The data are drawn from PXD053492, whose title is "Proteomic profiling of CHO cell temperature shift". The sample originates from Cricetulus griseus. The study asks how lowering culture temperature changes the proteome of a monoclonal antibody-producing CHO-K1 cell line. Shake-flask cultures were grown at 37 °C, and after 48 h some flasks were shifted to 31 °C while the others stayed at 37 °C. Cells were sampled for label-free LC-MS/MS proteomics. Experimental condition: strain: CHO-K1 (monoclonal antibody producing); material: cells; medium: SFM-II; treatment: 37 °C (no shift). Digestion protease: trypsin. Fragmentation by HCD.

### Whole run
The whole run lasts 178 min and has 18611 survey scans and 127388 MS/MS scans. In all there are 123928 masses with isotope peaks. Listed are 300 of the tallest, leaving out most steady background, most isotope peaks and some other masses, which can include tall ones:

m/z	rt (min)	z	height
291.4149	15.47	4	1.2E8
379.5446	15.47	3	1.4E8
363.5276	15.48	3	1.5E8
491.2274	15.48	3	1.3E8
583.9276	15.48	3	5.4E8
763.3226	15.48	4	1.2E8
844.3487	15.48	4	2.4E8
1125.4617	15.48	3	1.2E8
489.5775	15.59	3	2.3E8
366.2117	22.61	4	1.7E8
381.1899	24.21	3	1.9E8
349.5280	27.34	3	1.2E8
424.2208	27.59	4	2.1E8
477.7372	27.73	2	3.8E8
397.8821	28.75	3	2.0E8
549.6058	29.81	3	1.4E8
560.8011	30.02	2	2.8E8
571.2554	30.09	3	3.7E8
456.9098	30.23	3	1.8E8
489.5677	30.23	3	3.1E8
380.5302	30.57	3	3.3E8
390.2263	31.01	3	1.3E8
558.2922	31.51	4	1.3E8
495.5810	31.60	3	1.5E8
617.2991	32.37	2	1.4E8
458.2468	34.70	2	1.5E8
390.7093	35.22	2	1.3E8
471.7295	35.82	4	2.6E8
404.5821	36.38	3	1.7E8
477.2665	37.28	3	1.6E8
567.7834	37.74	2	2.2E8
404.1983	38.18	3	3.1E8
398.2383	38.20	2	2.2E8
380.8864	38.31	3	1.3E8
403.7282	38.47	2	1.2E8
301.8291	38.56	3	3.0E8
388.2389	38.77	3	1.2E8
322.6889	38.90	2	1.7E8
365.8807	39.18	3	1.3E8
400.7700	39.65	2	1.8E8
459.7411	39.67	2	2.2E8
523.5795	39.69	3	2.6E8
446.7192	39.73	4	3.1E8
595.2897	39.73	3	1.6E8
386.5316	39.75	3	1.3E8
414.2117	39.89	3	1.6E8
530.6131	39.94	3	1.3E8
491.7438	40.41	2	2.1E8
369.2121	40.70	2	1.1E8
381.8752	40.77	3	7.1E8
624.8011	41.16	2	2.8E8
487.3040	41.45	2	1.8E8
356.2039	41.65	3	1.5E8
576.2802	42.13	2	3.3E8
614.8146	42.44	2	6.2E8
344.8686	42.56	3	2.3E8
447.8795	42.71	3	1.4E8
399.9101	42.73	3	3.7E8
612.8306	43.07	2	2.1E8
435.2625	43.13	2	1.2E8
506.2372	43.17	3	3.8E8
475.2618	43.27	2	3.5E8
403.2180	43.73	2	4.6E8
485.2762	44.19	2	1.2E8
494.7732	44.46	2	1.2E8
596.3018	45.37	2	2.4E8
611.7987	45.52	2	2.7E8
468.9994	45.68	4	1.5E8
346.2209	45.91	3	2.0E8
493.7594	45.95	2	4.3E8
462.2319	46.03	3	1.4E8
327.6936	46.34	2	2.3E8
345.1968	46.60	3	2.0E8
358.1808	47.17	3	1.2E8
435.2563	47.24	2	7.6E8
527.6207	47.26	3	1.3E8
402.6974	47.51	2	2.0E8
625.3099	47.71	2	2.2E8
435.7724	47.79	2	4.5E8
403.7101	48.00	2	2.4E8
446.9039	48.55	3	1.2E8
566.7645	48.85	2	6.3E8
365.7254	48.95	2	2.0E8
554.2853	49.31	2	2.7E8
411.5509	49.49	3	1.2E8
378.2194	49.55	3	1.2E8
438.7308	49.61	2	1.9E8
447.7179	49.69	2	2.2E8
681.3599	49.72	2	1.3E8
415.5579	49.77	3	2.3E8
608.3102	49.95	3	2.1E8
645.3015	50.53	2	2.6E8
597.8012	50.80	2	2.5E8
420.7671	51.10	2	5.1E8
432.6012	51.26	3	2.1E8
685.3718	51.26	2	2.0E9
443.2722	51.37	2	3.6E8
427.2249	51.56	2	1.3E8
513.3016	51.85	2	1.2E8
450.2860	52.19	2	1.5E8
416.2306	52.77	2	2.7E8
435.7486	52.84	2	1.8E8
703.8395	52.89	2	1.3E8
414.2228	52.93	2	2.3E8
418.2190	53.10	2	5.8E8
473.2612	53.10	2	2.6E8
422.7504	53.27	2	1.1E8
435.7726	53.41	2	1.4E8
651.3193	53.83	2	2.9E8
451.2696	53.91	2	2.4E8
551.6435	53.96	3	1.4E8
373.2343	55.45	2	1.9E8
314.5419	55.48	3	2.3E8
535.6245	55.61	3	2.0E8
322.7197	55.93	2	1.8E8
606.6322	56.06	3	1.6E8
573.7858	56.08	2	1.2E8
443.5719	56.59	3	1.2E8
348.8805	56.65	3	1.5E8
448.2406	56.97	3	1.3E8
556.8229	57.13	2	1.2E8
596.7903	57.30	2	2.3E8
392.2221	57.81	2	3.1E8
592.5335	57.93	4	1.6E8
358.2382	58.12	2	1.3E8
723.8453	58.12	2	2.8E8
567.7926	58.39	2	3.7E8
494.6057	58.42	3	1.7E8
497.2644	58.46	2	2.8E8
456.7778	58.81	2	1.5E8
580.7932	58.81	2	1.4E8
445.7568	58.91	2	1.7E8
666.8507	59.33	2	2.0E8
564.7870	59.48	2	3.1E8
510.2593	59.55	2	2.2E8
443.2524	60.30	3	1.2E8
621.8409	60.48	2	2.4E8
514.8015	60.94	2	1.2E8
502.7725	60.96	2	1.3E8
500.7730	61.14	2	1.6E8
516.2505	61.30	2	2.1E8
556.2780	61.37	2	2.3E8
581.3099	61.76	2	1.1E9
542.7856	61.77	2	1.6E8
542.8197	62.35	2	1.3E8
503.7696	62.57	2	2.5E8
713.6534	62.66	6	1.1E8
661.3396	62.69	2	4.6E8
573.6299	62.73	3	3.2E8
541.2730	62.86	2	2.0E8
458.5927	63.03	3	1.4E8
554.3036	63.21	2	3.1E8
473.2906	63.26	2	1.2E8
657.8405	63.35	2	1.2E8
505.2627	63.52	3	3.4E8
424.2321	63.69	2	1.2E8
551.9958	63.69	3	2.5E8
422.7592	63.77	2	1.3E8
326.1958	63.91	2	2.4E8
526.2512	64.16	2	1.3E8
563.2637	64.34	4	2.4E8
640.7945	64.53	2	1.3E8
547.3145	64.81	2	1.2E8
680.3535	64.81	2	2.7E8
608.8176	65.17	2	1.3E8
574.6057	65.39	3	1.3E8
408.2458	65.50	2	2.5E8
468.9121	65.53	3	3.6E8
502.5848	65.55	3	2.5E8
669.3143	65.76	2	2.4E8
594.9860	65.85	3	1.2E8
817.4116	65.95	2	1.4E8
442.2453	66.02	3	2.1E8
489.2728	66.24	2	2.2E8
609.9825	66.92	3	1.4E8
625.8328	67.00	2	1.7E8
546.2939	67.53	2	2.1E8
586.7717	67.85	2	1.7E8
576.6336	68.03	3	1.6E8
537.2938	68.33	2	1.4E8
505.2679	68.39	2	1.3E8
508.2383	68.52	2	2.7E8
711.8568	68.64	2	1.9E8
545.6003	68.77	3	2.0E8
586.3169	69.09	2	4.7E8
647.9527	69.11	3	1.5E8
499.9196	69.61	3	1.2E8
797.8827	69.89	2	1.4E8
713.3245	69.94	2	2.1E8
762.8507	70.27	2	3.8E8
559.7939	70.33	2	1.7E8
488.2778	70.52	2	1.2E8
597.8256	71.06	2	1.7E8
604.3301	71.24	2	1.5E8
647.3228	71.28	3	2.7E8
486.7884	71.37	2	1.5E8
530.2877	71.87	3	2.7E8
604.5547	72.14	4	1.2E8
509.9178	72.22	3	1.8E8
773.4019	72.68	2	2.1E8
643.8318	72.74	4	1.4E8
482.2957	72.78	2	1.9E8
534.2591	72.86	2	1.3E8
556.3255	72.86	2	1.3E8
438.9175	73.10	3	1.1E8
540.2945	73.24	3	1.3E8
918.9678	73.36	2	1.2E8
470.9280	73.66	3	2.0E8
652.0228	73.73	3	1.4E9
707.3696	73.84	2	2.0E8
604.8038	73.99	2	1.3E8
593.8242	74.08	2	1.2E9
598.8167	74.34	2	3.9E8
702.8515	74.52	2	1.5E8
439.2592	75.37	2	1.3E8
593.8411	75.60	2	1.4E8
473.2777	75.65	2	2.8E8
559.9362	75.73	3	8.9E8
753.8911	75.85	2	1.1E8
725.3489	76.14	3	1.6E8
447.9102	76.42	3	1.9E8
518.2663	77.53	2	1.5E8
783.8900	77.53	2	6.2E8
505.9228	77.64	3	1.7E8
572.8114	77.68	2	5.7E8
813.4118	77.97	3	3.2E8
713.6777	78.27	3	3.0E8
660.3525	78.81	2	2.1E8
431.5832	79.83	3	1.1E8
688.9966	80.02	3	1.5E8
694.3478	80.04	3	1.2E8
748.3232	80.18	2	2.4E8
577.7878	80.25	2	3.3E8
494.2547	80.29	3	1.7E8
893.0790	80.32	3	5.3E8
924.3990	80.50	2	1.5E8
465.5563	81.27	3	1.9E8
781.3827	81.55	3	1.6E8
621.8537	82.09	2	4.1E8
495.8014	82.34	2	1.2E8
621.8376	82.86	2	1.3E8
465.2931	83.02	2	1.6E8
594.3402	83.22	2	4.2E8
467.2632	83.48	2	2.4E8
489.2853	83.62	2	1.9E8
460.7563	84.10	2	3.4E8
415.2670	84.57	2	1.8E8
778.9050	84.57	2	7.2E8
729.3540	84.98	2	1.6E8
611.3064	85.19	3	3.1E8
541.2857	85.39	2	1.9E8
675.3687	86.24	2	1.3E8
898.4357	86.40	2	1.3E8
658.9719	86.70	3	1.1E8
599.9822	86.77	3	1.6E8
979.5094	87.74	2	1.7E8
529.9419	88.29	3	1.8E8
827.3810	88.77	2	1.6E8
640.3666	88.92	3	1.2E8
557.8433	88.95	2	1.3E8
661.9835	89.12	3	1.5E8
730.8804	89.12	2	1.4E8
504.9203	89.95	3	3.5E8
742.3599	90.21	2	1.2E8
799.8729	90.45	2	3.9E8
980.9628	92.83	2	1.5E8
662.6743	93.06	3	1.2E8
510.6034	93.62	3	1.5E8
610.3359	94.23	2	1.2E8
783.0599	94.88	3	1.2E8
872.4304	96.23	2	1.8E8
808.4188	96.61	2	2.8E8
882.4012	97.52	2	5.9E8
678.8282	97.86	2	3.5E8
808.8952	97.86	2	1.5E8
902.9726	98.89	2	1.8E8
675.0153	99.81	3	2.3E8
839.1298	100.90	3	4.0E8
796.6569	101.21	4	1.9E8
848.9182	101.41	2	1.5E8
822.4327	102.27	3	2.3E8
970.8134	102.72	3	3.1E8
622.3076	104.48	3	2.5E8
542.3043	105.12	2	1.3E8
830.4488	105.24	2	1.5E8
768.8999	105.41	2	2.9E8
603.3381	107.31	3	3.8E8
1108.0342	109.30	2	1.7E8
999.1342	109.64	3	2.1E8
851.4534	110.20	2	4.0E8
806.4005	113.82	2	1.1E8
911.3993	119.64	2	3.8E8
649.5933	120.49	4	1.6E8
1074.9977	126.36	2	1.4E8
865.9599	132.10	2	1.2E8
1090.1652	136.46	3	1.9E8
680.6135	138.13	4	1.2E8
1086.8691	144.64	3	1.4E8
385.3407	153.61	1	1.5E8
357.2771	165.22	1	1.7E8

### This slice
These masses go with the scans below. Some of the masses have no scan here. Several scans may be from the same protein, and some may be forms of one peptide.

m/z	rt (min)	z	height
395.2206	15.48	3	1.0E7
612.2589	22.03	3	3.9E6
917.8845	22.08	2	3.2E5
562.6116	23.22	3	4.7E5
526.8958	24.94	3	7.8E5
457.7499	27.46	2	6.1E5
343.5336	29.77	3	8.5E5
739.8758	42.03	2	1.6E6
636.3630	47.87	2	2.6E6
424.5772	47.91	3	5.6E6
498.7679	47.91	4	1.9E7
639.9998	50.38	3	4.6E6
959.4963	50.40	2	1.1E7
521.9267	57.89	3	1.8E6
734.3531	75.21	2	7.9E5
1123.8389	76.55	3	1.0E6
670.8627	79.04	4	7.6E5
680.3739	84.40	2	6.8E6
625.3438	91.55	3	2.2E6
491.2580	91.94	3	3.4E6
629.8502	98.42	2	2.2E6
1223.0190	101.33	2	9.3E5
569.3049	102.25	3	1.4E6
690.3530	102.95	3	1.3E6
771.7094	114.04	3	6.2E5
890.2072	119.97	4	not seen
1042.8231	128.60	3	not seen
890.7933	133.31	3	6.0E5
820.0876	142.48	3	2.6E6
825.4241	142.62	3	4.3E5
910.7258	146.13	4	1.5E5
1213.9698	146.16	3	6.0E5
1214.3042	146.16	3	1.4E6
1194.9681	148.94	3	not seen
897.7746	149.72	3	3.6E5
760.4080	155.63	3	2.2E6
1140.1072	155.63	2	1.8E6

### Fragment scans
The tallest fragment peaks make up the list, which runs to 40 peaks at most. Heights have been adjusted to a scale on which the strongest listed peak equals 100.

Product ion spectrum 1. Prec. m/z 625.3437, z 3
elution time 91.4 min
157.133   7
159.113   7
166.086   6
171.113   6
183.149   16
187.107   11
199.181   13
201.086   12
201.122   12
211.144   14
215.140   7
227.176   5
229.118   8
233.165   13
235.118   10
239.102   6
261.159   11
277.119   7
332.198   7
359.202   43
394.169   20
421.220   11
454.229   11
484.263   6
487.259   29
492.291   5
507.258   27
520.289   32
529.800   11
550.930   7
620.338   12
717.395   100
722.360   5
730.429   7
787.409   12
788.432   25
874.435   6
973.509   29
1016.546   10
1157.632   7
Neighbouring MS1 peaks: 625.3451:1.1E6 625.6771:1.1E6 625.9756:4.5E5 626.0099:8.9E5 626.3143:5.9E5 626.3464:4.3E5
Assigned peaks:
717.395  y6+
359.202  y6++
520.289  b5+
973.509  b9+
487.259  b9++
507.258  y4+
788.432  y7+
183.149  int PL-CO
211.144  int PL
199.181  int II-CO
201.122  int DL-CO
620.338  y5+
454.229  int PLQD
187.107  b2+
421.220  b4+
1016.546  y9+
235.118  int PH
229.118  int DL
159.113  a2+
1157.632  b11+
730.429  b7+
492.291  a5+
227.176  int II
Best candidate: VSPHVPLQDLAPIIC(cam)SK
Confidence in the match: 99%
Source protein: Cobl-like 1 (A0A8C2LUC7)

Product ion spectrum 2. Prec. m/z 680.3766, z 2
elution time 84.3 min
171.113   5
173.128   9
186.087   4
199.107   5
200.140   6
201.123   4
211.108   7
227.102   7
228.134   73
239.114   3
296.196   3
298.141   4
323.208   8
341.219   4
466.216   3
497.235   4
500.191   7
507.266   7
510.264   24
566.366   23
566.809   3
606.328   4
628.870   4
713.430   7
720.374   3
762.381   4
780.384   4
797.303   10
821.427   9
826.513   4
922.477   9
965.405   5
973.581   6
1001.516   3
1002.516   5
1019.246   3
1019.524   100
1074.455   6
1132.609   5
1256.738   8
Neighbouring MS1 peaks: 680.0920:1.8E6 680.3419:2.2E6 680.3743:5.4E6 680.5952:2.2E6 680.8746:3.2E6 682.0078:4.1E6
Assigned peaks:
1019.524  y9+
228.134  b2+
510.264  y9++
821.427  y7+
922.477  y8+
323.208  b3-H2O+
507.266  y4+
211.108  b2-NH3+
200.140  a2+
199.107  int PT
1132.609  y10+
1002.516  y9-NH3+
171.113  int PT-CO
341.219  b3+
186.087  int AN
606.328  y5+
720.374  y6+
1001.516  y9-H2O+
566.809  y10++
Best candidate: LNIPTTNVFANR
Confidence in the match: 90%
Source protein: Phosphoserine phosphatase (I79_017662, G3I2M2)

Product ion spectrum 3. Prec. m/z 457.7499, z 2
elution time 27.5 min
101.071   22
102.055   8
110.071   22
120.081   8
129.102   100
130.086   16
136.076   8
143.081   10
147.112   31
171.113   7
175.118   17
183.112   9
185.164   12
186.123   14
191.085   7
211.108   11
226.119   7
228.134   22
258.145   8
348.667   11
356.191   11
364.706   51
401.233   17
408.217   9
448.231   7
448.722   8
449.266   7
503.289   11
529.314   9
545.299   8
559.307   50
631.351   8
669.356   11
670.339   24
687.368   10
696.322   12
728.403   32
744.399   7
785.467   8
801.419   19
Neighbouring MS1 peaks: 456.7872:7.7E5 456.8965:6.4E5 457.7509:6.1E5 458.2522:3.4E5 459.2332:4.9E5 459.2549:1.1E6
Assigned peaks:
129.102  y1-H2O+
559.307  y5+
147.112  y1+
670.339  y6-NH3+
101.071  Q immonium
228.134  b2+
801.419  y7+
130.086  y1-NH3+
669.356  y6-H2O+
356.191  b3+
211.108  b2-NH3+
687.368  y6+
102.055  E immonium
258.145  y2-H2O+
Best candidate: LNQPSVEK
Confidence in the match: 99%
Source protein: Cobl-like 1 (A0A8C2LUC7)

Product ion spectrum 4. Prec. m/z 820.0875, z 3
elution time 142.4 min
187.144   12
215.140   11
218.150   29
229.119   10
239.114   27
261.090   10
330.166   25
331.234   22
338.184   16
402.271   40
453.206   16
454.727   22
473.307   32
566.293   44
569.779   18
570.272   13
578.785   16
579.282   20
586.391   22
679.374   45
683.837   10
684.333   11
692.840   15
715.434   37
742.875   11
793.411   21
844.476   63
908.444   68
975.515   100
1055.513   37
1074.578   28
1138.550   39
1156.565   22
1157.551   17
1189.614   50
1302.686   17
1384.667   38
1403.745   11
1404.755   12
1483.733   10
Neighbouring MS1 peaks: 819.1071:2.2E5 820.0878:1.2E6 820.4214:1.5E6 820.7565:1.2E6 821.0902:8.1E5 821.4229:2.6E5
Assigned peaks:
975.515  y9+
908.444  b8+
844.476  y8+
1189.614  y11+
679.374  b6+
566.293  b5+
402.271  y4+
1138.550  b10-H2O+
1384.667  b12+
715.434  y7+
1055.513  b9+
473.307  y5+
218.150  y2+
1074.578  y10+
239.114  b2+
330.166  int TLD
1156.565  b10+
454.727  b8++
331.234  y3+
586.391  y6+
793.411  b7+
579.282  b10++ isotope
569.779  b10-H2O++
1302.686  y12+
338.184  b3+
578.785  b10++
453.206  b4+
692.840  b12++
570.272  b10-NH3++
187.144  int TL-CO
1404.755  y13+ isotope
215.140  int TL
1403.745  y13+
684.333  b12-NH3++
229.119  int DI
683.837  b12-H2O++
261.090  int ME
1483.733  b13+
Best candidate: THVDILNDFTLDVMEELAALAK
Confidence in the match: 99%
Source protein: Uridine 5'-monophosphate synthase (Umps, G3GSP0)

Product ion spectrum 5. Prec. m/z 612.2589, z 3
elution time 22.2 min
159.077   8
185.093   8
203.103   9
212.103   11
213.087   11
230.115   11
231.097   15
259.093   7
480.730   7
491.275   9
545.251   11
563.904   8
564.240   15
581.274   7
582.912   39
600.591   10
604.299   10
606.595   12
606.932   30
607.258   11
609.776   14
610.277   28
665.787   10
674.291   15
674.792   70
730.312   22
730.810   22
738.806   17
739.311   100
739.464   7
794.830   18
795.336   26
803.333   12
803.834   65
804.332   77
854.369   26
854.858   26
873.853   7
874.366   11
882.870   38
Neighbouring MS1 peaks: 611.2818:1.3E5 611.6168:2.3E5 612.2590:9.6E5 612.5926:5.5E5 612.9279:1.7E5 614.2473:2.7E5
Assigned peaks:
795.336  y12-NH3++ isotope
730.810  y11-NH3++ isotope
730.312  y11-NH3++
794.830  y12-NH3++
738.806  y11++
674.291  y10++
609.776  y9++
606.595  precursor-NH3+++
803.333  y12++
545.251  y8++
212.103  b3-H2O+
230.115  b3+
665.787  y10-NH3++
480.730  y7++
873.853  y14-NH3++
Best candidate: AGTEEEEEEEEQNRR
Confidence in the match: 90%
Source protein: Proteasome assembly chaperone 1 (Psmg1, G3I054)

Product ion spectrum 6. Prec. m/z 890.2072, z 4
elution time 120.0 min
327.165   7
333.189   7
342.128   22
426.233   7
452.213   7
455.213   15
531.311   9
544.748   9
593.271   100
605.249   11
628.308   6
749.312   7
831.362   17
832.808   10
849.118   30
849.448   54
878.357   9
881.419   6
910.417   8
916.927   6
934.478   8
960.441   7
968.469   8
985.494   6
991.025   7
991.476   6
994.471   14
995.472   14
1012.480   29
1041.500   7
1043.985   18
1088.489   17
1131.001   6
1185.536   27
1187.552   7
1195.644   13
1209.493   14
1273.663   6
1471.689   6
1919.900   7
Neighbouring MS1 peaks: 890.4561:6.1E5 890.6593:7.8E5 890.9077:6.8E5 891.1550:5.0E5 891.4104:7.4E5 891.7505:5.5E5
Assigned peaks:
849.448  y23+++ isotope
849.118  y23+++
1012.480  b8+
995.472  b8-NH3+
994.471  b8-H2O+
531.311  y5+
934.478  y17++
452.213  int PPEQ
991.025  y18++
426.233  int QLPS
985.494  b17-NH3++
628.308  b5+
Best candidate: EVQRDPWTPPEQILSPLSEWTHSAQLPSLSK selected as M+1
Confidence in the match: 55%
Source protein: Cobl-like 1 (A0A8C2LUC7), if the peptide is right

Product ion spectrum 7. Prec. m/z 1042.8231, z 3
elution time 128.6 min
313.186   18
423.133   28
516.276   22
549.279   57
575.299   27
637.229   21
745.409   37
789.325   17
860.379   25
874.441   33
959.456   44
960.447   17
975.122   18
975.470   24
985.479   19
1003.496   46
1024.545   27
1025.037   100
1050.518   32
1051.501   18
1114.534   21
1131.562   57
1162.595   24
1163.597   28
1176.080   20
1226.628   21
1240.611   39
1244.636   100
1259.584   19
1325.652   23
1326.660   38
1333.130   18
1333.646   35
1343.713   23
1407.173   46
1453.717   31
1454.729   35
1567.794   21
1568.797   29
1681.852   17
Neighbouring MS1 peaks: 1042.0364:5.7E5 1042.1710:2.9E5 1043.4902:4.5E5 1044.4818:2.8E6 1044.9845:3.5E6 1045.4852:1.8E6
Assigned peaks:
1244.636  y11+
1131.562  y10+
1003.496  y9+
959.456  b9+
1326.660  y12-NH3+
745.409  y7+
874.441  y8+
423.133  int C(cam)FD
575.299  y5+
860.379  b8+
1343.713  y12+
1114.534  y10-NH3+
1226.628  y11-H2O+
985.479  y9-H2O+
Best candidate: ELLC(cam)SADAVC(cam)FDVDSTVIQEEGIDELAK
Confidence in the match: 90%
Source protein: Phosphoserine phosphatase (I79_017662, G3I2M2)

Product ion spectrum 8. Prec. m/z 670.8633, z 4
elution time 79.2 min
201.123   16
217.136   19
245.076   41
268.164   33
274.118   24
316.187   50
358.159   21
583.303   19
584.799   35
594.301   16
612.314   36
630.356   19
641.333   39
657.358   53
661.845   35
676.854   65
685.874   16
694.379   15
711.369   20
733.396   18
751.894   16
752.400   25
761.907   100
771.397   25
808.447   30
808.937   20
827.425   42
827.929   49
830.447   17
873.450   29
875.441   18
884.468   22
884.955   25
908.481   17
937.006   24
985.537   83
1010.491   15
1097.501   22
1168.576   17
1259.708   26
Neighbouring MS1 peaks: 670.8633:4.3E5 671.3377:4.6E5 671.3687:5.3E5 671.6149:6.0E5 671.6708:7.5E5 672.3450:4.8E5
Assigned peaks:
985.537  y18++
657.358  y18+++
612.314  b6+
268.164  int PAV
808.447  b8+
1259.708  y11+
752.400  y13++ isotope
937.006  y17++
274.118  b2+
711.369  b7+
630.356  y11++
583.303  int PGSLID
685.874  y12-NH3++
751.894  y13++
594.301  b6-H2O+
694.379  y12++
Best candidate: SWAPAVVPGSLIDQPSGQKPNYIKK
Confidence in the match: 90%
Source protein: Protein SEC13 homolog (Sec13, G3GX44)

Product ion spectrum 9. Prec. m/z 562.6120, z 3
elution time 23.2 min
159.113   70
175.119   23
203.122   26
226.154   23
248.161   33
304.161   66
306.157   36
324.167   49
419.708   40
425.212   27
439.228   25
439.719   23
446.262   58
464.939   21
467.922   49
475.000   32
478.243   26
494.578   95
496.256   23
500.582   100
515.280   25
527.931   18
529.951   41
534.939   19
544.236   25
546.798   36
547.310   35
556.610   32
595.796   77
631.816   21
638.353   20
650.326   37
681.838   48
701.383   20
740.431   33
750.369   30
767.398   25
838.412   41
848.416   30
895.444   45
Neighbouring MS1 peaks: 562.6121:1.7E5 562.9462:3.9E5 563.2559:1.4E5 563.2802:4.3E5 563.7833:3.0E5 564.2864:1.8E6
Assigned peaks:
500.582  y14+++
595.796  y11++
159.113  a2+
446.262  y4+
324.167  b3+
681.838  y13++
838.412  y7+
529.951  precursor-H3PO4+++
419.708  y7++
650.326  b7+
306.157  b3-H2O+
740.431  y7-H3PO4+
248.161  y2+
556.610  precursor-H2O+++
750.369  y14++
425.212  b4+
478.243  b5-H2O+
515.280  y5-H3PO4+
226.154  int PK
496.256  b5+
701.383  y14-H3PO4++
Best candidate: SVHTAPGPTPKS(ph)PTTK
Confidence in the match: 99%
Source protein: Cobl-like 1 (A0A8C2LUC7)

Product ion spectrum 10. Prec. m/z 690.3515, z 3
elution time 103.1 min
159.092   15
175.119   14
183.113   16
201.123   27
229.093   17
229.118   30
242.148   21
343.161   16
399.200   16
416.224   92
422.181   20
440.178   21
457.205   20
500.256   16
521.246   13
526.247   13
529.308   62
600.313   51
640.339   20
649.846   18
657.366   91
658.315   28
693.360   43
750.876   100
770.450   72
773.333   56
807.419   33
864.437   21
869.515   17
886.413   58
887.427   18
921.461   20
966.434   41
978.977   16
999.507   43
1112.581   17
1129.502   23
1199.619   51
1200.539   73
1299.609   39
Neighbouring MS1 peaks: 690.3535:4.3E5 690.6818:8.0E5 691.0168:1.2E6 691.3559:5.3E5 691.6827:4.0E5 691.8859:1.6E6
Assigned peaks:
416.224  y4+
657.366  y6+
1200.539  b11+
770.450  y7+
529.308  y5+
966.434  b9+
1299.609  b12+
201.123  b2+
1129.502  b10+
242.148  int IQ
640.339  y6-NH3+
869.515  y8+
183.113  b2-H2O+
399.200  y4-NH3+
175.119  y1+
526.247  b5+
Best candidate: SIGMHPDDIYAVIQIPGSR
Confidence in the match: 99%
Source protein: LOW QUALITY PROTEIN: zinc finger CCHC domain-containing protein 3 (LOC100765833, A0A9J7FK84)
Further peaks fit a co-eluting peptide: LDNNLDSVSLLIDHVC(cam)SR, charge 3, m/z 690.68; its peaks: b2+ 229.118, b3+ 343.161, y3+ 422.181, b4+ 457.205, y4+ 521.246, y6+ 773.333, y7+ 886.413, y8+ 999.507, y9+ 1112.581, y10+ 1199.619

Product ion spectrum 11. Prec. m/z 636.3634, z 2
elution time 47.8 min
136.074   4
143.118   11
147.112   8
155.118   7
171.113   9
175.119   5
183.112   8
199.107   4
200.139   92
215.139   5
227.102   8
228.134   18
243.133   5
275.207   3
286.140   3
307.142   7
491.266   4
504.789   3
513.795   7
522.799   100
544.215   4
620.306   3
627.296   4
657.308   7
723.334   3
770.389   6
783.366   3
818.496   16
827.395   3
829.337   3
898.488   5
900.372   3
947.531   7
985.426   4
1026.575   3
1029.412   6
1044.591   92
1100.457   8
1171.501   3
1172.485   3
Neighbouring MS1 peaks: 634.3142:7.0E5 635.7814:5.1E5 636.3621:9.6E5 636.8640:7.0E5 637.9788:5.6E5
Assigned peaks:
522.799  y9++
1044.591  y9+
200.139  a2+
228.134  b2+
818.496  y7+
227.102  int PE
147.112  y1+
947.531  y8+
513.795  y9-H2O++
657.308  int PESTEI
215.139  int EI-CO
243.133  int EI
199.107  int PE-CO
1026.575  y9-H2O+
275.207  y2+
Best candidate: NIPESTEILKK
Confidence in the match: 99%
Source protein: Proteasome assembly chaperone 1 (Psmg1, G3I054)

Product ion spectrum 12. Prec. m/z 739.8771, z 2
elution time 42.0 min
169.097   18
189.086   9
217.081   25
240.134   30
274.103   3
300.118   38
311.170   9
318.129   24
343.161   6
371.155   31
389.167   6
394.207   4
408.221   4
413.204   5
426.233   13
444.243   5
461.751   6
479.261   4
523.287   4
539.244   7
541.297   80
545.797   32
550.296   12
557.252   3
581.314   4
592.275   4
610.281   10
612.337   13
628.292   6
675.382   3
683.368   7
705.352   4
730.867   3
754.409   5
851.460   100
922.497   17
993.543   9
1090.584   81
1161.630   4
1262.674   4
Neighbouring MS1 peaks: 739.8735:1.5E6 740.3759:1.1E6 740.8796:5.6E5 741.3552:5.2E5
Assigned peaks:
851.460  y9+
1090.584  y12+
541.297  y5+
300.118  b3-H2O+
545.797  y12++
371.155  b4-H2O+
240.134  int APA
217.081  b2+
318.129  b3+
169.097  int AP
922.497  y10+
612.337  y6+
426.233  y9++
610.281  b7-H2O+
311.170  int APAA
189.086  a2+
539.244  b6-H2O+
683.368  y7+
389.167  b4+
461.751  y10++
628.292  b7+
444.243  y4+
754.409  y8+
408.221  int PAAPA
479.261  int PAAPAA
1161.630  y13+
581.314  y13++
1262.674  y14+
523.287  y5-H2O+
557.252  b6+
730.867  precursor-H2O++
Best candidate: SETAPAAPAAAPPAEK
Confidence in the match: 99%
Source protein: H1.2 linker histone, cluster member (LOC100752904, G3HDU1)

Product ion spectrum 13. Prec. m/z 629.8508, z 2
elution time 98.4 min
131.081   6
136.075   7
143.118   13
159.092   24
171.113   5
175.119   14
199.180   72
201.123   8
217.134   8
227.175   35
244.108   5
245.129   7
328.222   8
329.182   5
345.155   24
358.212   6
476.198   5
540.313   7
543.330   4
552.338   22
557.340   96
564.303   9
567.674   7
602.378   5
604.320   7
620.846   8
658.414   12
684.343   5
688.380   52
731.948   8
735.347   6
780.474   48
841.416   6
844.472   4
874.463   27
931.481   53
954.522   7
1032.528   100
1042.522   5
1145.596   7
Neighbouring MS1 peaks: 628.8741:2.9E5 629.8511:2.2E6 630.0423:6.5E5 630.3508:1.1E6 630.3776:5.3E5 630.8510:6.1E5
Assigned peaks:
1032.528  y9+
557.340  y5+
199.180  a2+
931.481  y8+
688.380  y6+
227.175  b2+
874.463  y7+
345.155  int TGW
159.092  W immonium
175.119  y1+
564.303  y10-H2O++
620.846  precursor-H2O++
328.222  b3+
540.313  y5-NH3+
476.198  int TGWM
244.108  int GW
Best candidate: LLTGWMPTAIR
Confidence in the match: 99%
Source protein: Nuclear pore complex protein Nup160 (Nup160, A0A8C2MZK6)

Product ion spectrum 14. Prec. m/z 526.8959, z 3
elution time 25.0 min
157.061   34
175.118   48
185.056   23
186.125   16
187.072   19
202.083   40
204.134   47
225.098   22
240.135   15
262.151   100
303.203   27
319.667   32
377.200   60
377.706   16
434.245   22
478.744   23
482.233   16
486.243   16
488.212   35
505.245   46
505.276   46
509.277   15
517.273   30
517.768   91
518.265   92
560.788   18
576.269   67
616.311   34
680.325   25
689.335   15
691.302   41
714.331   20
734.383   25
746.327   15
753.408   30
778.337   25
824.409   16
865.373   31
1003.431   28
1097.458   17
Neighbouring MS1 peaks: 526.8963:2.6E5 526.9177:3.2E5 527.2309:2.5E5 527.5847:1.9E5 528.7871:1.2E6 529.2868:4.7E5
Assigned peaks:
262.151  y2+
576.269  y5+
175.118  y1+
505.245  y4+
691.302  y6+
488.212  y4-NH3+
865.373  y8+
1003.431  b10+
778.337  y7+
714.331  b7+
1097.458  y10+
482.233  b5+
746.327  y14++
240.135  b3-H2O+
Best candidate: SGISHTMSSDAQDSR
Confidence in the match: 99%
Source protein: Cobl-like 1 (A0A8C2LUC7)

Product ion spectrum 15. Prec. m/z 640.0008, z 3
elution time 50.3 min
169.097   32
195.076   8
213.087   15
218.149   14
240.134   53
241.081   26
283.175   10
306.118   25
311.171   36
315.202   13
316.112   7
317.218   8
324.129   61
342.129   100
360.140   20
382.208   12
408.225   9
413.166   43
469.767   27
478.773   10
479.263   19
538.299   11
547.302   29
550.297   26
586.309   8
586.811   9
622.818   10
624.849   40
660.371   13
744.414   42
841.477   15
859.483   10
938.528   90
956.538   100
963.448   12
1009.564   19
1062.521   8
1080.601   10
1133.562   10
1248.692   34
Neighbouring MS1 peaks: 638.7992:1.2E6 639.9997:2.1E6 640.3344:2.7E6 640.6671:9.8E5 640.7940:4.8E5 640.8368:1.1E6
Assigned peaks:
342.129  b3-H2O+
938.528  y9+
240.134  int APA
413.166  b4-H2O+
624.849  y13++
311.171  int APAA
1248.692  y13+
169.097  int AP
469.767  y9++
241.081  b2-H2O+
360.140  b3+
479.263  int PAAPAA
1009.564  y10+
841.477  y8+
218.149  y2+
660.371  y14++
315.202  y3+
1080.601  y11+
408.225  int PAAPA
Best candidate: (ac)-SETAPAAPAAAPPAEKTPAK
Confidence in the match: 99%
Source protein: H1.2 linker histone, cluster member (LOC100752904, G3HDU1)

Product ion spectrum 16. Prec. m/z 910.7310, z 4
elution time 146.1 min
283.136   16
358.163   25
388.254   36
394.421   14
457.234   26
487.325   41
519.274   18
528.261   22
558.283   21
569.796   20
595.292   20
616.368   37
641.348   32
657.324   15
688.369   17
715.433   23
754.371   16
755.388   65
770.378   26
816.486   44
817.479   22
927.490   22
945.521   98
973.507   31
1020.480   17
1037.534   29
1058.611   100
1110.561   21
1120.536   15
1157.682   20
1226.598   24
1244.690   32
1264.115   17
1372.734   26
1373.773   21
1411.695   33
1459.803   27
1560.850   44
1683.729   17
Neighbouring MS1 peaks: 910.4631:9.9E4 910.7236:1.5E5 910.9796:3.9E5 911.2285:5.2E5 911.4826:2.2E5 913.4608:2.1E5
Assigned peaks:
1058.611  y9+
945.521  y8+
755.388  b7+
816.486  y7+
1560.850  y15+
487.325  y4+
616.368  y5+
388.254  y3+
1411.695  b13+
641.348  b6+
1244.690  y11+
1037.534  b10+
1459.803  y14+
358.163  int IED
715.433  y6+
528.261  b5+
1157.682  y10+
1020.480  b10-NH3+
Best candidate: LVEGEINPGQTC(cam)LIIEDVVTSGASVLETVEVLQK
Confidence in the match: 90%
Source protein: Uridine 5'-monophosphate synthase (Umps, G3GSP0)

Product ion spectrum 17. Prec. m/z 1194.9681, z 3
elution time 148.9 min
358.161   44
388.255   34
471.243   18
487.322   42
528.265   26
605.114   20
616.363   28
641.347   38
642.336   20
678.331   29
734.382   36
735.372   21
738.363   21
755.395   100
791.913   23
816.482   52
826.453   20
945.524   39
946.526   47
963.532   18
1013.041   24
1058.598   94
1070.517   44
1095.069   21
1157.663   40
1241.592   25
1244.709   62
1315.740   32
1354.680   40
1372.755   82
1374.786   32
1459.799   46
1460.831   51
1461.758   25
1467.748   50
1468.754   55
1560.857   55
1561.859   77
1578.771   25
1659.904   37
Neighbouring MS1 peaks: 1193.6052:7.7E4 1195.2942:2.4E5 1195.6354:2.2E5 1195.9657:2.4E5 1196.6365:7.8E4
Against scan 16, this peptide measures about 57.01 Da lighter. Recurring here: scan 16's y5+, y7+, y8+, y9+, y10+, y11+, y14+ and y15+. Shifted by that mass: that scan's b13+ to 1354.680.
Assigned peaks:
755.395  b7+
1058.598  y9+
1372.755  y13+
1561.859  y15+ isotope
1244.709  y11+
1468.754  b14+ isotope
1560.857  y15+
816.482  y7+
1467.748  b14+
1459.799  y14+
358.161  int IED
487.322  y4+
1157.663  y10+
1354.680  b13+
945.524  y8+
641.347  b6+
1659.904  y16+
388.255  y3+
1315.740  y12+
616.363  y5+
528.265  b5+
1241.592  b12+
738.363  b7-NH3+
471.243  int IIED
Best candidate: LVEGEINPGQTCLIIEDVVTSGASVLETVEVLQK
Confidence in the match: 99%
Source protein: Uridine 5'-monophosphate synthase (Umps, G3GSP0)

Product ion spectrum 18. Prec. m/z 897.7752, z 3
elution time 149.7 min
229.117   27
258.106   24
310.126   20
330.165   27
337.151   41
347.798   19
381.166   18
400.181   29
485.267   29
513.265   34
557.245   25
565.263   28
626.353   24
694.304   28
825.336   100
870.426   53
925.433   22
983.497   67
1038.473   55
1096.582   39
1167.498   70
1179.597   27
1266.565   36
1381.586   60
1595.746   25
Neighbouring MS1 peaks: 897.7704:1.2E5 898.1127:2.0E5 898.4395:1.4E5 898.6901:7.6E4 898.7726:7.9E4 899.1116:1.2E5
Assigned peaks:
825.336  y7+
1167.498  y10+
983.497  b9+
1381.586  y12+
1038.473  y9+
870.426  b8+
337.151  y3+
1096.582  b10+
1266.565  y11+
513.265  b5+
400.181  b4+
485.267  a5+
694.304  y6+
565.263  y5+
229.117  int DL
330.165  int TID
1595.746  y14+
626.353  b6+
258.106  int EQ
Best candidate: AAEQILEDLITIDVENVMEDICSK
Confidence in the match: 99%
Source protein: Nuclear pore complex protein Nup160 (Nup160, A0A8C2MZK6)

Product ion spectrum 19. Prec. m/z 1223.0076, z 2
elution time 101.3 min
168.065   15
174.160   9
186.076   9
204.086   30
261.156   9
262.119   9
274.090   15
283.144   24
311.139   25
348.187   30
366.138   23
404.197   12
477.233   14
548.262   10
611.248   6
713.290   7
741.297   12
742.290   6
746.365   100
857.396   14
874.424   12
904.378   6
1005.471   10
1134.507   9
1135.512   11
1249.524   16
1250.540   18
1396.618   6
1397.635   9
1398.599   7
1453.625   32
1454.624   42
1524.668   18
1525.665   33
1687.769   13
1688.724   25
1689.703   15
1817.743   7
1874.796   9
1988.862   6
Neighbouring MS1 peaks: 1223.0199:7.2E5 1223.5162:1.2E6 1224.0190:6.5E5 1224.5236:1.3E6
Assigned peaks:
746.365  y8+
1454.624  y14+ isotope
1453.625  y14+
348.187  y4+
311.139  b2+
283.144  a2+
1524.668  y15+
1249.524  y12+
477.233  y5+
857.396  y9-NH3+
874.424  y9+
741.297  b6-NH3+
1135.512  y11+ isotope
548.262  y6+
1005.471  y10+
262.119  int FN
1134.507  y11+
261.156  y3+
1396.618  y13+
Best candidate: FYFNGEYAGFDEMQPTAESGGK
Confidence in the match: 90%
Source protein: Phosphoserine phosphatase (I79_017662, G3I2M2)

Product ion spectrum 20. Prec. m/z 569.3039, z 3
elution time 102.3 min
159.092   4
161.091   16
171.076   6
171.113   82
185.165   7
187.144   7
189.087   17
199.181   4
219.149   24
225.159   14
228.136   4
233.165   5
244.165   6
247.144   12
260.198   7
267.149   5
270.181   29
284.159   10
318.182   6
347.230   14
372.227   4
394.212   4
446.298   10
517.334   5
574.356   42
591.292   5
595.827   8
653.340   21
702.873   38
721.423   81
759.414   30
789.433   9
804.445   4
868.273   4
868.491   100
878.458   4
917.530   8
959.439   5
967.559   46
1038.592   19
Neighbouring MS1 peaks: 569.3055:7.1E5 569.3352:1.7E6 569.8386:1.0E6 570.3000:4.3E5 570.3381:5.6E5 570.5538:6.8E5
Assigned peaks:
702.873  y12++
759.414  y13++
653.340  y11++
189.087  b2+
161.091  a2+
347.230  y3+
446.298  y4+
284.159  b3-H2O+
789.433  y7+
595.827  y10++
917.530  y8+
260.198  y2+
171.076  b2-H2O+
Best candidate: STIVDC(cam)LKDLDVSIK
Confidence in the match: 99%
Source protein: AP-1 complex subunit gamma (Ap1g1, A0A8C2MXJ3)
Further peaks fit a co-eluting peptide: VAVFFGGLSIK, charge 2, m/z 569.34; its peaks: b2+ 171.113, b3+ 270.181, y5+ 517.334, y6+ 574.356, y7+ 721.423, y8+ 868.491, y9+ 967.559, y10+ 1038.592

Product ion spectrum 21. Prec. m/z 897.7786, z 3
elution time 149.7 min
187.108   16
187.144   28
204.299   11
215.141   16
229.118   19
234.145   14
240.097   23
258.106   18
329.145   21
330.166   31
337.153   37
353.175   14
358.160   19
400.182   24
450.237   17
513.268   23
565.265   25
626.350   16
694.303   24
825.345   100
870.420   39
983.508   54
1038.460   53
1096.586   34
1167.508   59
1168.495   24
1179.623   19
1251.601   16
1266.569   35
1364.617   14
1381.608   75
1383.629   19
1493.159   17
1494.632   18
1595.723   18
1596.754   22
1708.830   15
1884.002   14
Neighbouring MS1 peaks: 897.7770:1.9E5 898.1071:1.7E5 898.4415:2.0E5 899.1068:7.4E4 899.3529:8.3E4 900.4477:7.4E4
The same precursor as scan 18 and at about the same time. The peaks in common include that scan's y5+, y6+, y7+, y9+, y10+, y11+, y12+ and y14+.
Assigned peaks:
825.345  y7+
1381.608  y12+
1167.508  y10+
983.508  b9+
1038.460  y9+
870.420  b8+
337.153  y3+
1266.569  y11+
1096.586  b10+
330.166  int TID
187.144  int IT-CO
565.265  y5+
694.303  y6+
400.182  b4+
240.097  int EQ-H2O
513.268  b5+
329.145  int AEQ
1179.623  b11-H2O+
229.118  int DL
358.160  int LED
1595.723  y14+
258.106  int EQ
450.237  y4+
215.141  int IT
626.350  b6+
1708.830  y15+
234.145  y2+
Best candidate: AAEQILEDLITIDVENVMEDICSK
Confidence in the match: 99%
Source protein: Nuclear pore complex protein Nup160 (Nup160, A0A8C2MZK6)

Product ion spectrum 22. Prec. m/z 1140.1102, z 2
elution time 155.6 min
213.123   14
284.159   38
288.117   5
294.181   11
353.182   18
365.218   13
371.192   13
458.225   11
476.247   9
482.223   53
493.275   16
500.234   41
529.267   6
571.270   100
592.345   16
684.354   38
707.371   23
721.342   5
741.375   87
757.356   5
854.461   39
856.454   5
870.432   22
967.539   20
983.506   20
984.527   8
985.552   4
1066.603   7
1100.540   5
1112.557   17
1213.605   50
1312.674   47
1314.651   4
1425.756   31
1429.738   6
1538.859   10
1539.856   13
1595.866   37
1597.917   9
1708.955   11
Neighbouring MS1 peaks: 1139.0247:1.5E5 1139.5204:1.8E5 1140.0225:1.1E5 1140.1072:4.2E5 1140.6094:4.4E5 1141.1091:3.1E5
Assigned peaks:
571.270  b6+
741.375  b8+
482.223  b5-H2O+
1213.605  y10+
1312.674  y11+
500.234  b5+
854.461  b9+
284.159  b3+
684.354  b7+
1595.866  y14+
1425.756  y12+
707.371  y6+
870.432  y7+
983.506  y8+
967.539  b10+
353.182  b4-H2O+
1112.557  y9+
592.345  y5+
493.275  y4+
213.123  b2+
1539.856  y13+ isotope
371.192  b4+
365.218  y3+
1708.955  y15+
294.181  y2+
1538.859  y13+
476.247  y4-NH3+
1066.603  b11+
288.117  int ASE
Best candidate: (ac)-AVASEALGLLVTELYDVQAFK
Confidence in the match: 99%
Source protein: Uridine 5'-monophosphate synthase (Umps, G3GSP0)

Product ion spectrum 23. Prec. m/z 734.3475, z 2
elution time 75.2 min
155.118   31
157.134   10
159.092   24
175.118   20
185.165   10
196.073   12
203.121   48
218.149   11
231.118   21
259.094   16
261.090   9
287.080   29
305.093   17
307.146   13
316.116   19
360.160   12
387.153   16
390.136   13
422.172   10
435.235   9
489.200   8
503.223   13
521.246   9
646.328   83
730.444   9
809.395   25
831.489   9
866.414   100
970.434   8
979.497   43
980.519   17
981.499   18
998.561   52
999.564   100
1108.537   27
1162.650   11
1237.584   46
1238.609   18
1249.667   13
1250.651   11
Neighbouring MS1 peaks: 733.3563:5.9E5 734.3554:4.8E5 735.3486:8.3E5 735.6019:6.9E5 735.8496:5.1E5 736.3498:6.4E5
Assigned peaks:
866.414  y7+
646.328  y5+
203.121  a2+
1237.584  y10+
979.497  y8+
1108.537  y9+
809.395  y6+
231.118  b2+
175.118  y1+
259.094  int EE
360.160  b3+
261.090  int ME
435.235  y3+
489.200  b4+
Best candidate: VMEELGYPNPYR
Confidence in the match: 99%
Source protein: Ferrochelatase (Fech, A0A9J7JAG8)

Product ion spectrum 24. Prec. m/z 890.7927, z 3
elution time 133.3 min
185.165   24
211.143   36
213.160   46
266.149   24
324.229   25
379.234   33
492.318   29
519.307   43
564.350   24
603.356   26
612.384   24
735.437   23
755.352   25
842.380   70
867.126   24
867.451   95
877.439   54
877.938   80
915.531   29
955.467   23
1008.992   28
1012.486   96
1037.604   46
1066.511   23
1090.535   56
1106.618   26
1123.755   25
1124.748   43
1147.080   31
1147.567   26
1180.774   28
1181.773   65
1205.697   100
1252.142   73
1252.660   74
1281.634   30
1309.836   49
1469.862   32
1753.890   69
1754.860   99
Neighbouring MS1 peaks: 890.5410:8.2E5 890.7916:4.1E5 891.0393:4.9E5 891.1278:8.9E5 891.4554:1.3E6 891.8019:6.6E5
Assigned peaks:
867.451  b15++
877.938  y14++ isotope
1753.890  y14+
877.439  y14++
379.234  b4+
1281.634  y10+
492.318  b5+
324.229  int PLI
564.350  y4+
266.149  b3+
1066.511  y8+
Best candidate: APPLIYYVPDFISKEEEDYLLR
Confidence in the match: 90%
Source protein: Probable RNA/DNA demethylase ALKBH6 (Alkbh6, A0A8C2MYW3)

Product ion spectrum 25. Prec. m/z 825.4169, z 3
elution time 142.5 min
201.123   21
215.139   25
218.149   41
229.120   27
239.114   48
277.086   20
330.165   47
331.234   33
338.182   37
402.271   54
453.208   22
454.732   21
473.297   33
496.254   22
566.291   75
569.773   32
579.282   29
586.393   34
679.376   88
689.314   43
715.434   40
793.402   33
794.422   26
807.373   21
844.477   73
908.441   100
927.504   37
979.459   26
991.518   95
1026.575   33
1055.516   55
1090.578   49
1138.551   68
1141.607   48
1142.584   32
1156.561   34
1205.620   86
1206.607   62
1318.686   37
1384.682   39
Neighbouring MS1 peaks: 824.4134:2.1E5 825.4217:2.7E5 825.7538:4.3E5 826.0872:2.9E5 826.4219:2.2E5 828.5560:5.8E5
Compared with scan 4, the neutral mass is about 15.99 Da heavier. Recurring here: that scan's b10+, b12+, y2+, y3+, y4+, y6+, y7+ and y8+. Shifted by that mass: scan 4's y9+ to 991.518, y10+ to 1090.578, y11+ to 1205.620, y12+ to 1318.686.
Assigned peaks:
908.441  b8+
991.518  y9+
679.376  b6+
1205.620  y11+
566.291  b5+
844.477  y8+
1138.551  b10-H2O+
1055.516  b9+
402.271  y4+
1090.578  y10+
239.114  b2+
1141.607  y11-CH4SO+
330.165  int TLD
218.149  y2+
715.434  y7+
1384.682  b12+
338.182  b3+
1318.686  y12+
586.393  y6+
1156.561  b10+
331.234  y3+
1026.575  y10-CH4SO+
569.773  b10-H2O++
229.120  int DI
215.139  int TL
496.254  y9++
453.208  b4+
201.123  y2-NH3+
454.732  b8++
807.373  b14-NH3++
277.086  int M(ox)E
Best candidate: THVDILNDFTLDVM(ox)EELAALAK
Confidence in the match: 99%
Source protein: Uridine 5'-monophosphate synthase (Umps, G3GSP0)

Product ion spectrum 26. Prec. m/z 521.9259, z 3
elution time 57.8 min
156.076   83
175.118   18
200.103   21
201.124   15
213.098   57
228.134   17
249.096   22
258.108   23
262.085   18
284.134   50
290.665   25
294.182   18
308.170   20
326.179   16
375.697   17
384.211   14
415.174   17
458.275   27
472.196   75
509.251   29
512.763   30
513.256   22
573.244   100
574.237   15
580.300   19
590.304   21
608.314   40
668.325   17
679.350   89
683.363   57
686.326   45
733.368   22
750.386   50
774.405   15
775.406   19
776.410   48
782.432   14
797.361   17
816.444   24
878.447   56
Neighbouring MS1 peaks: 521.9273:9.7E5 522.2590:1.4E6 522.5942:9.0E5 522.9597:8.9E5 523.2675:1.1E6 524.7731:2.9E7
Assigned peaks:
573.244  y6+
679.350  b7+
156.076  y1+
472.196  y5+
213.098  y2+
878.447  b9+
284.134  y3+
750.386  b8+
686.326  y7+
608.314  b6+
733.368  b8-NH3+
590.304  b6-H2O+
200.103  int AQ
308.170  b3+
375.697  b8++
797.361  y8-NH3+
415.174  y4+
Best candidate: AVHNSVAAQLTGMAGH
Confidence in the match: 99%
Source protein: LOW QUALITY PROTEIN: zinc finger CCHC domain-containing protein 3 (LOC100765833, A0A9J7FK84)

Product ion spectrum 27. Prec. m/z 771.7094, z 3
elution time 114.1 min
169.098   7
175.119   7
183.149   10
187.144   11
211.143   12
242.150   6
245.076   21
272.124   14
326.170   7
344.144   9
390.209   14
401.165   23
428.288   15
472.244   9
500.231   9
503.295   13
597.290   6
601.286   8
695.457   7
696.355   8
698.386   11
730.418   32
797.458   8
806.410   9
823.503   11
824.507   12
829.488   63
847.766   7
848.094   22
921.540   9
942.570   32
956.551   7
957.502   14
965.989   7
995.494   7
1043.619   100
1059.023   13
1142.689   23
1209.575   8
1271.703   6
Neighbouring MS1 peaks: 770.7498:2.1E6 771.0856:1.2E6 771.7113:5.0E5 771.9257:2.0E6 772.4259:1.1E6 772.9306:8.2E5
Assigned peaks:
957.502  y7+
698.386  y5+
797.458  y6+
1209.575  b12+
Best candidate: TADTVHLSPTDAFC(cam)VFYQLK
Confidence in the match: 60%
Source protein: Proteasome assembly chaperone 1 (Psmg1, G3I054), if the peptide is right
Further peaks fit a co-eluting peptide: GVDEVTIVNILTNR, charge 2, m/z 771.92; its peaks: y1+ 175.119, b3+ 272.124, y3+ 390.209, b4+ 401.165, y4+ 503.295, b6+ 601.286, y6+ 730.418, y7+ 829.488, y8+ 942.570, y9+ 1043.619, y10+ 1142.689

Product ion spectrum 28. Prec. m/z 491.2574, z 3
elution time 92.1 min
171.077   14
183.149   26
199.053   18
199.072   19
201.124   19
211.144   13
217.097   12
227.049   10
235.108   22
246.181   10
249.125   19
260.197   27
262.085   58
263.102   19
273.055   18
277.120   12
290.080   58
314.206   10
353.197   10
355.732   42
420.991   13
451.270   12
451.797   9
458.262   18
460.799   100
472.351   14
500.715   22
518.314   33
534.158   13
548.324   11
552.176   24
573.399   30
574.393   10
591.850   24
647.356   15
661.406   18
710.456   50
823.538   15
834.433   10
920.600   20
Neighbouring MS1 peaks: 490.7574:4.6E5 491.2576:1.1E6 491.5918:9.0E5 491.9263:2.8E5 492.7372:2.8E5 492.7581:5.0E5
Assigned peaks:
460.799  y8++
290.080  b2+
262.085  a2+
710.456  y6+
355.732  y6++
518.314  y9++
573.399  y5+
260.197  y2+
183.149  int PL-CO
591.850  y10++
552.176  b4+
235.108  int FD-CO
500.715  b8++
920.600  y8+
201.124  int TV
249.125  int EF-CO
263.102  int FD
661.406  int PLHTVL
647.356  y11-H2O++
823.538  y7+
472.351  y4+
211.144  int PL
277.120  int EF
451.270  int LHTV
548.324  int PLHTV
314.206  int TVL
451.797  y8-H2O++
Best candidate: C(cam)EFDPLHTVLLK
Confidence in the match: 99%
Source protein: Cobl-like 1 (A0A8C2LUC7)

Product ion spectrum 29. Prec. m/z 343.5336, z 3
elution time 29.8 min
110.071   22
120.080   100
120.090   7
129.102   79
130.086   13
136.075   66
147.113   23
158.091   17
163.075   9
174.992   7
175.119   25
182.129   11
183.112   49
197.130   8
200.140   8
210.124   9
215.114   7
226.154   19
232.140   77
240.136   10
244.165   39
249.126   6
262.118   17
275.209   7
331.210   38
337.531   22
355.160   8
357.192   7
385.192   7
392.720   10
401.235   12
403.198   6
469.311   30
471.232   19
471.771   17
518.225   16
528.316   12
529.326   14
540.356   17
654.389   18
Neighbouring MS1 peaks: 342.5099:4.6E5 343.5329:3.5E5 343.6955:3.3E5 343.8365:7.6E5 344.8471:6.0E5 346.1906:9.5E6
Assigned peaks:
120.080  F immonium
129.102  y1-H2O+
244.165  y2+
469.311  y4+
147.113  y1+
337.531  precursor-H2O+++
226.154  y2-H2O+
471.232  b4-H2O+
654.389  y6+
540.356  y5+
130.086  y1-NH3+
401.235  y7++
392.720  y7-NH3++
210.124  b2-H2O+
200.140  a2+
357.192  b3-H2O+
Best candidate: QVFNAPKPK
Confidence in the match: 99%
Source protein: Probable RNA/DNA demethylase ALKBH6 (Alkbh6, A0A8C2MYW3)

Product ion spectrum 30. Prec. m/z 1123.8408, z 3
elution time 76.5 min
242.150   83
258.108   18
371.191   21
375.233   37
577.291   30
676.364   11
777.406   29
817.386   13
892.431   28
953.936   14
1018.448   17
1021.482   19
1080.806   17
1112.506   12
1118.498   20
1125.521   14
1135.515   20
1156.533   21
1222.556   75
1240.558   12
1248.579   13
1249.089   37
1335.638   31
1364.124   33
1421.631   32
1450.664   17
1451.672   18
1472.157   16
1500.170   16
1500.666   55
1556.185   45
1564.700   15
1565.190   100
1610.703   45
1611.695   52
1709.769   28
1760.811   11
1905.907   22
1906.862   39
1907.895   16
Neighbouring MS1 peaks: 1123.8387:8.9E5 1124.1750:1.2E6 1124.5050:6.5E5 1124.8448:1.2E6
Assigned peaks:
242.150  b2+
1222.556  y11+
1611.695  y14+ isotope
1610.703  y14+
1556.185  y29-NH3++
1249.089  y23++ isotope
375.233  y3+
1335.638  y12+
577.291  y5+
777.406  y7+
892.431  y8+
1709.769  y15+
1905.907  y17+
371.191  b3+
1135.515  y10+
1118.498  y10-NH3+
1021.482  y9+
1451.672  y13+ isotope
258.108  int QE
1450.664  y13+
1500.170  y28++
1564.700  y29++
1248.579  y23++
676.364  y6+
Best candidate: IQEGTDTEGQGPHNPVVC(cam)DISNEDTVSDSLR
Confidence in the match: 99%
Source protein: Cobl-like 1 (A0A8C2LUC7)

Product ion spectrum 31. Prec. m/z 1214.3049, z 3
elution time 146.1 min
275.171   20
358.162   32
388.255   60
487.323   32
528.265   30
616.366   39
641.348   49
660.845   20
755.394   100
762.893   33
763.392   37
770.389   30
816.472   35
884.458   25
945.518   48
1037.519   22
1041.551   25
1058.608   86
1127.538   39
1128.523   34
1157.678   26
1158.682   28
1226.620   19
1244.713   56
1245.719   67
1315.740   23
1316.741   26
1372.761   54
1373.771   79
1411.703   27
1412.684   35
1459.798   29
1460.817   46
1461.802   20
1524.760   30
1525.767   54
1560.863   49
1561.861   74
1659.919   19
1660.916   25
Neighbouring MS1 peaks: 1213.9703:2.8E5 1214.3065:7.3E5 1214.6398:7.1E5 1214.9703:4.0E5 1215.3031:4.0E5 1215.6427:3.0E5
Assigned peaks:
755.394  b7+
1058.608  y9+
1373.771  y13+ isotope
1561.861  y15+ isotope
1245.719  y11+ isotope
388.255  y3+
1244.713  y11+
1525.767  b14+ isotope
1372.761  y13+
1560.863  y15+
641.348  b6+
945.518  y8+
616.366  y5+
816.472  y7+
487.323  y4+
358.162  int IED
528.265  b5+
1524.760  b14+
1459.798  y14+
1158.682  y10+ isotope
1411.703  b13+
1157.678  y10+
1316.741  y12+ isotope
1660.916  y16+ isotope
1315.740  y12+
1037.519  b10+
275.171  y2+
1659.919  y16+
Best candidate: LVEGEINPGQTC(cam)LIIEDVVTSGASVLETVEVLQK selected as M+1
Confidence in the match: 90%
Source protein: Uridine 5'-monophosphate synthase (Umps, G3GSP0)

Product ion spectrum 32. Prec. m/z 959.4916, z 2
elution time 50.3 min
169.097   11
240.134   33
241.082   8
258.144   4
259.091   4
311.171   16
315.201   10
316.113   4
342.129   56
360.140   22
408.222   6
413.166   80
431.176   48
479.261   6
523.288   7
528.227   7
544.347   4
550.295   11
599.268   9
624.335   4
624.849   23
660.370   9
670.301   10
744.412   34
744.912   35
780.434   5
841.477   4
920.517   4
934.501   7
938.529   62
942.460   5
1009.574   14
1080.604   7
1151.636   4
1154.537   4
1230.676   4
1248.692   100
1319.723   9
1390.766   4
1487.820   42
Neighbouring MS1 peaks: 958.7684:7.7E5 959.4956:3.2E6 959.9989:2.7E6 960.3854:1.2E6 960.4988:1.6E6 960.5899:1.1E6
The same neutral mass as scan 15, at another charge and at about the same time. The peaks in common include scan 15's y3+, y8+, y9+, y10+, y11+, y13+, y13++ and y14++.
Assigned peaks:
1248.692  y13+
413.166  b4-H2O+
938.529  y9+
342.129  b3-H2O+
431.176  b4+
1487.820  y16+
744.412  y7+
240.134  int APA
624.849  y13++
360.140  b3+
311.171  int APAA
1009.574  y10+
169.097  int AP
670.301  b7+
315.201  y3+
1319.723  y14+
660.370  y14++
599.268  b6+
241.082  b2-H2O+
523.288  int PPAEK
1080.604  y11+
528.227  b5+
479.261  int PAAPAA
408.222  int PAAPA
841.477  y8+
258.144  int EK
1151.636  y12+
544.347  y5+
1390.766  y15+
259.091  b2+
920.517  y9-H2O+
624.335  int PPAEKT
1230.676  y13-H2O+
Best candidate: (ac)-SETAPAAPAAAPPAEKTPAK
Confidence in the match: 99%
Source protein: H1.2 linker histone, cluster member (LOC100752904, G3HDU1)

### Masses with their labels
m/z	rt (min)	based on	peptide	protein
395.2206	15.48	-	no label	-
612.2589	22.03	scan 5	AGTEEEEEEEEQNRR	Psmg1
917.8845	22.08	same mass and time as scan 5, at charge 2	AGTEEEEEEEEQNRR	Psmg1
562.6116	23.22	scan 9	SVHTAPGPTPKS(ph)PTTK	Cobl-like 1 (A0A8C2LUC7)
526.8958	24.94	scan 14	SGISHTMSSDAQDSR	Cobl-like 1 (A0A8C2LUC7)
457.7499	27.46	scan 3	LNQPSVEK	Cobl-like 1 (A0A8C2LUC7)
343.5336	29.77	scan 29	QVFNAPKPK	Alkbh6
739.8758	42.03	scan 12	SETAPAAPAAAPPAEK	H1.2 linker histone, cluster member (G3HDU1)
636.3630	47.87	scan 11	NIPESTEILKK	Psmg1
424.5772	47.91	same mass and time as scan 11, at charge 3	NIPESTEILKK	Psmg1
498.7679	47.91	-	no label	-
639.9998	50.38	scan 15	(ac)-SETAPAAPAAAPPAEKTPAK	H1.2 linker histone, cluster member (G3HDU1)
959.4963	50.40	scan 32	(ac)-SETAPAAPAAAPPAEKTPAK	H1.2 linker histone, cluster member (G3HDU1)
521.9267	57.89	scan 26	AVHNSVAAQLTGMAGH	LOW QUALITY PROTEIN: zinc finger CCHC domain-containing protein 3 (A0A9J7FK84)
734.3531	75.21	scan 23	VMEELGYPNPYR	Fech
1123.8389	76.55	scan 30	IQEGTDTEGQGPHNPVVC(cam)DISNEDTVSDSLR	Cobl-like 1 (A0A8C2LUC7)
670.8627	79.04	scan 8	SWAPAVVPGSLIDQPSGQKPNYIKK	Sec13
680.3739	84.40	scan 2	LNIPTTNVFANR	Phosphoserine phosphatase (G3I2M2)
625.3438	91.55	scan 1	VSPHVPLQDLAPIIC(cam)SK	Cobl-like 1 (A0A8C2LUC7)
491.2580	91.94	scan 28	C(cam)EFDPLHTVLLK	Cobl-like 1 (A0A8C2LUC7)
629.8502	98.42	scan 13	LLTGWMPTAIR	Nup160
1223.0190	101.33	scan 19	FYFNGEYAGFDEMQPTAESGGK	Phosphoserine phosphatase (G3I2M2)
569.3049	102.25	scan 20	STIVDC(cam)LKDLDVSIK	Ap1g1
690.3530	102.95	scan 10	SIGMHPDDIYAVIQIPGSR	LOW QUALITY PROTEIN: zinc finger CCHC domain-containing protein 3 (A0A9J7FK84)
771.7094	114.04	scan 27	TADTVHLSPTDAFC(cam)VFYQLK (uncertain)	Psmg1, if the peptide is right
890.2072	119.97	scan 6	EVQRDPWTPPEQILSPLSEWTHSAQLPSLSK selected as M+1 (uncertain)	Cobl-like 1 (A0A8C2LUC7), if the peptide is right
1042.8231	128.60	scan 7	ELLC(cam)SADAVC(cam)FDVDSTVIQEEGIDELAK	Phosphoserine phosphatase (G3I2M2)
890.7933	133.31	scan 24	APPLIYYVPDFISKEEEDYLLR	Alkbh6
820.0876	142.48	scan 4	THVDILNDFTLDVMEELAALAK	Umps
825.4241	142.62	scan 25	THVDILNDFTLDVM(ox)EELAALAK	Umps
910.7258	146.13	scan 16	LVEGEINPGQTC(cam)LIIEDVVTSGASVLETVEVLQK	Umps
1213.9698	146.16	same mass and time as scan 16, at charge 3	LVEGEINPGQTC(cam)LIIEDVVTSGASVLETVEVLQK	Umps
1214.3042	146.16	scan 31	LVEGEINPGQTC(cam)LIIEDVVTSGASVLETVEVLQK selected as M+1	Umps
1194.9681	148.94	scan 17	LVEGEINPGQTCLIIEDVVTSGASVLETVEVLQK	Umps
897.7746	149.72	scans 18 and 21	AAEQILEDLITIDVENVMEDICSK	Nup160
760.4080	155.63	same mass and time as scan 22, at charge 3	(ac)-AVASEALGLLVTELYDVQAFK	Umps
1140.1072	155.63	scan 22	(ac)-AVASEALGLLVTELYDVQAFK	Umps

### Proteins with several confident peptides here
- Scans 1, 3, 9, 14, 28 and 30: 6 peptides of Cobl-like 1 (A0A8C2LUC7). These scans cover residues 175-203, 527-557, 640-647, 935-950 and 1229-1243 of its 1243 residues. Scan 6 may belong here too.
- Scans 2, 7 and 19: 3 peptides of Phosphoserine phosphatase (I79_017662, G3I2M2). These scans cover residues 34-61, 148-159 and 162-183 of its 250 residues.
- Scans 4, 16, 17, 22, 25 and 31: 3 peptides of Uridine 5'-monophosphate synthase (Umps, G3GSP0). These scans cover residues 2-22, 108-141 and 282-303 of its 480 residues.
- Scans 5 and 11: 2 peptides of Proteasome assembly chaperone 1 (Psmg1, G3I054). These scans cover residues 16-30 and 266-276 of its 289 residues. Scan 27 may belong here too.
- Scans 10 and 26: 2 peptides of LOW QUALITY PROTEIN: zinc finger CCHC domain-containing protein 3 (LOC100765833, A0A9J7FK84). These scans cover residues 271-289 and 467-482 of its 482 residues.
- Scans 12, 15 and 32: 2 peptides of H1.2 linker histone, cluster member (LOC100752904, G3HDU1). These scans cover residues 2-21 of its 212 residues.
- Scans 13, 18 and 21: 2 peptides of Nuclear pore complex protein Nup160 (Nup160, A0A8C2MZK6). These scans cover residues 232-242 and 604-627 of its 1402 residues.
- Scans 24 and 29: 2 peptides of Probable RNA/DNA demethylase ALKBH6 (Alkbh6, A0A8C2MYW3). These scans cover residues 19-49 of its 238 residues.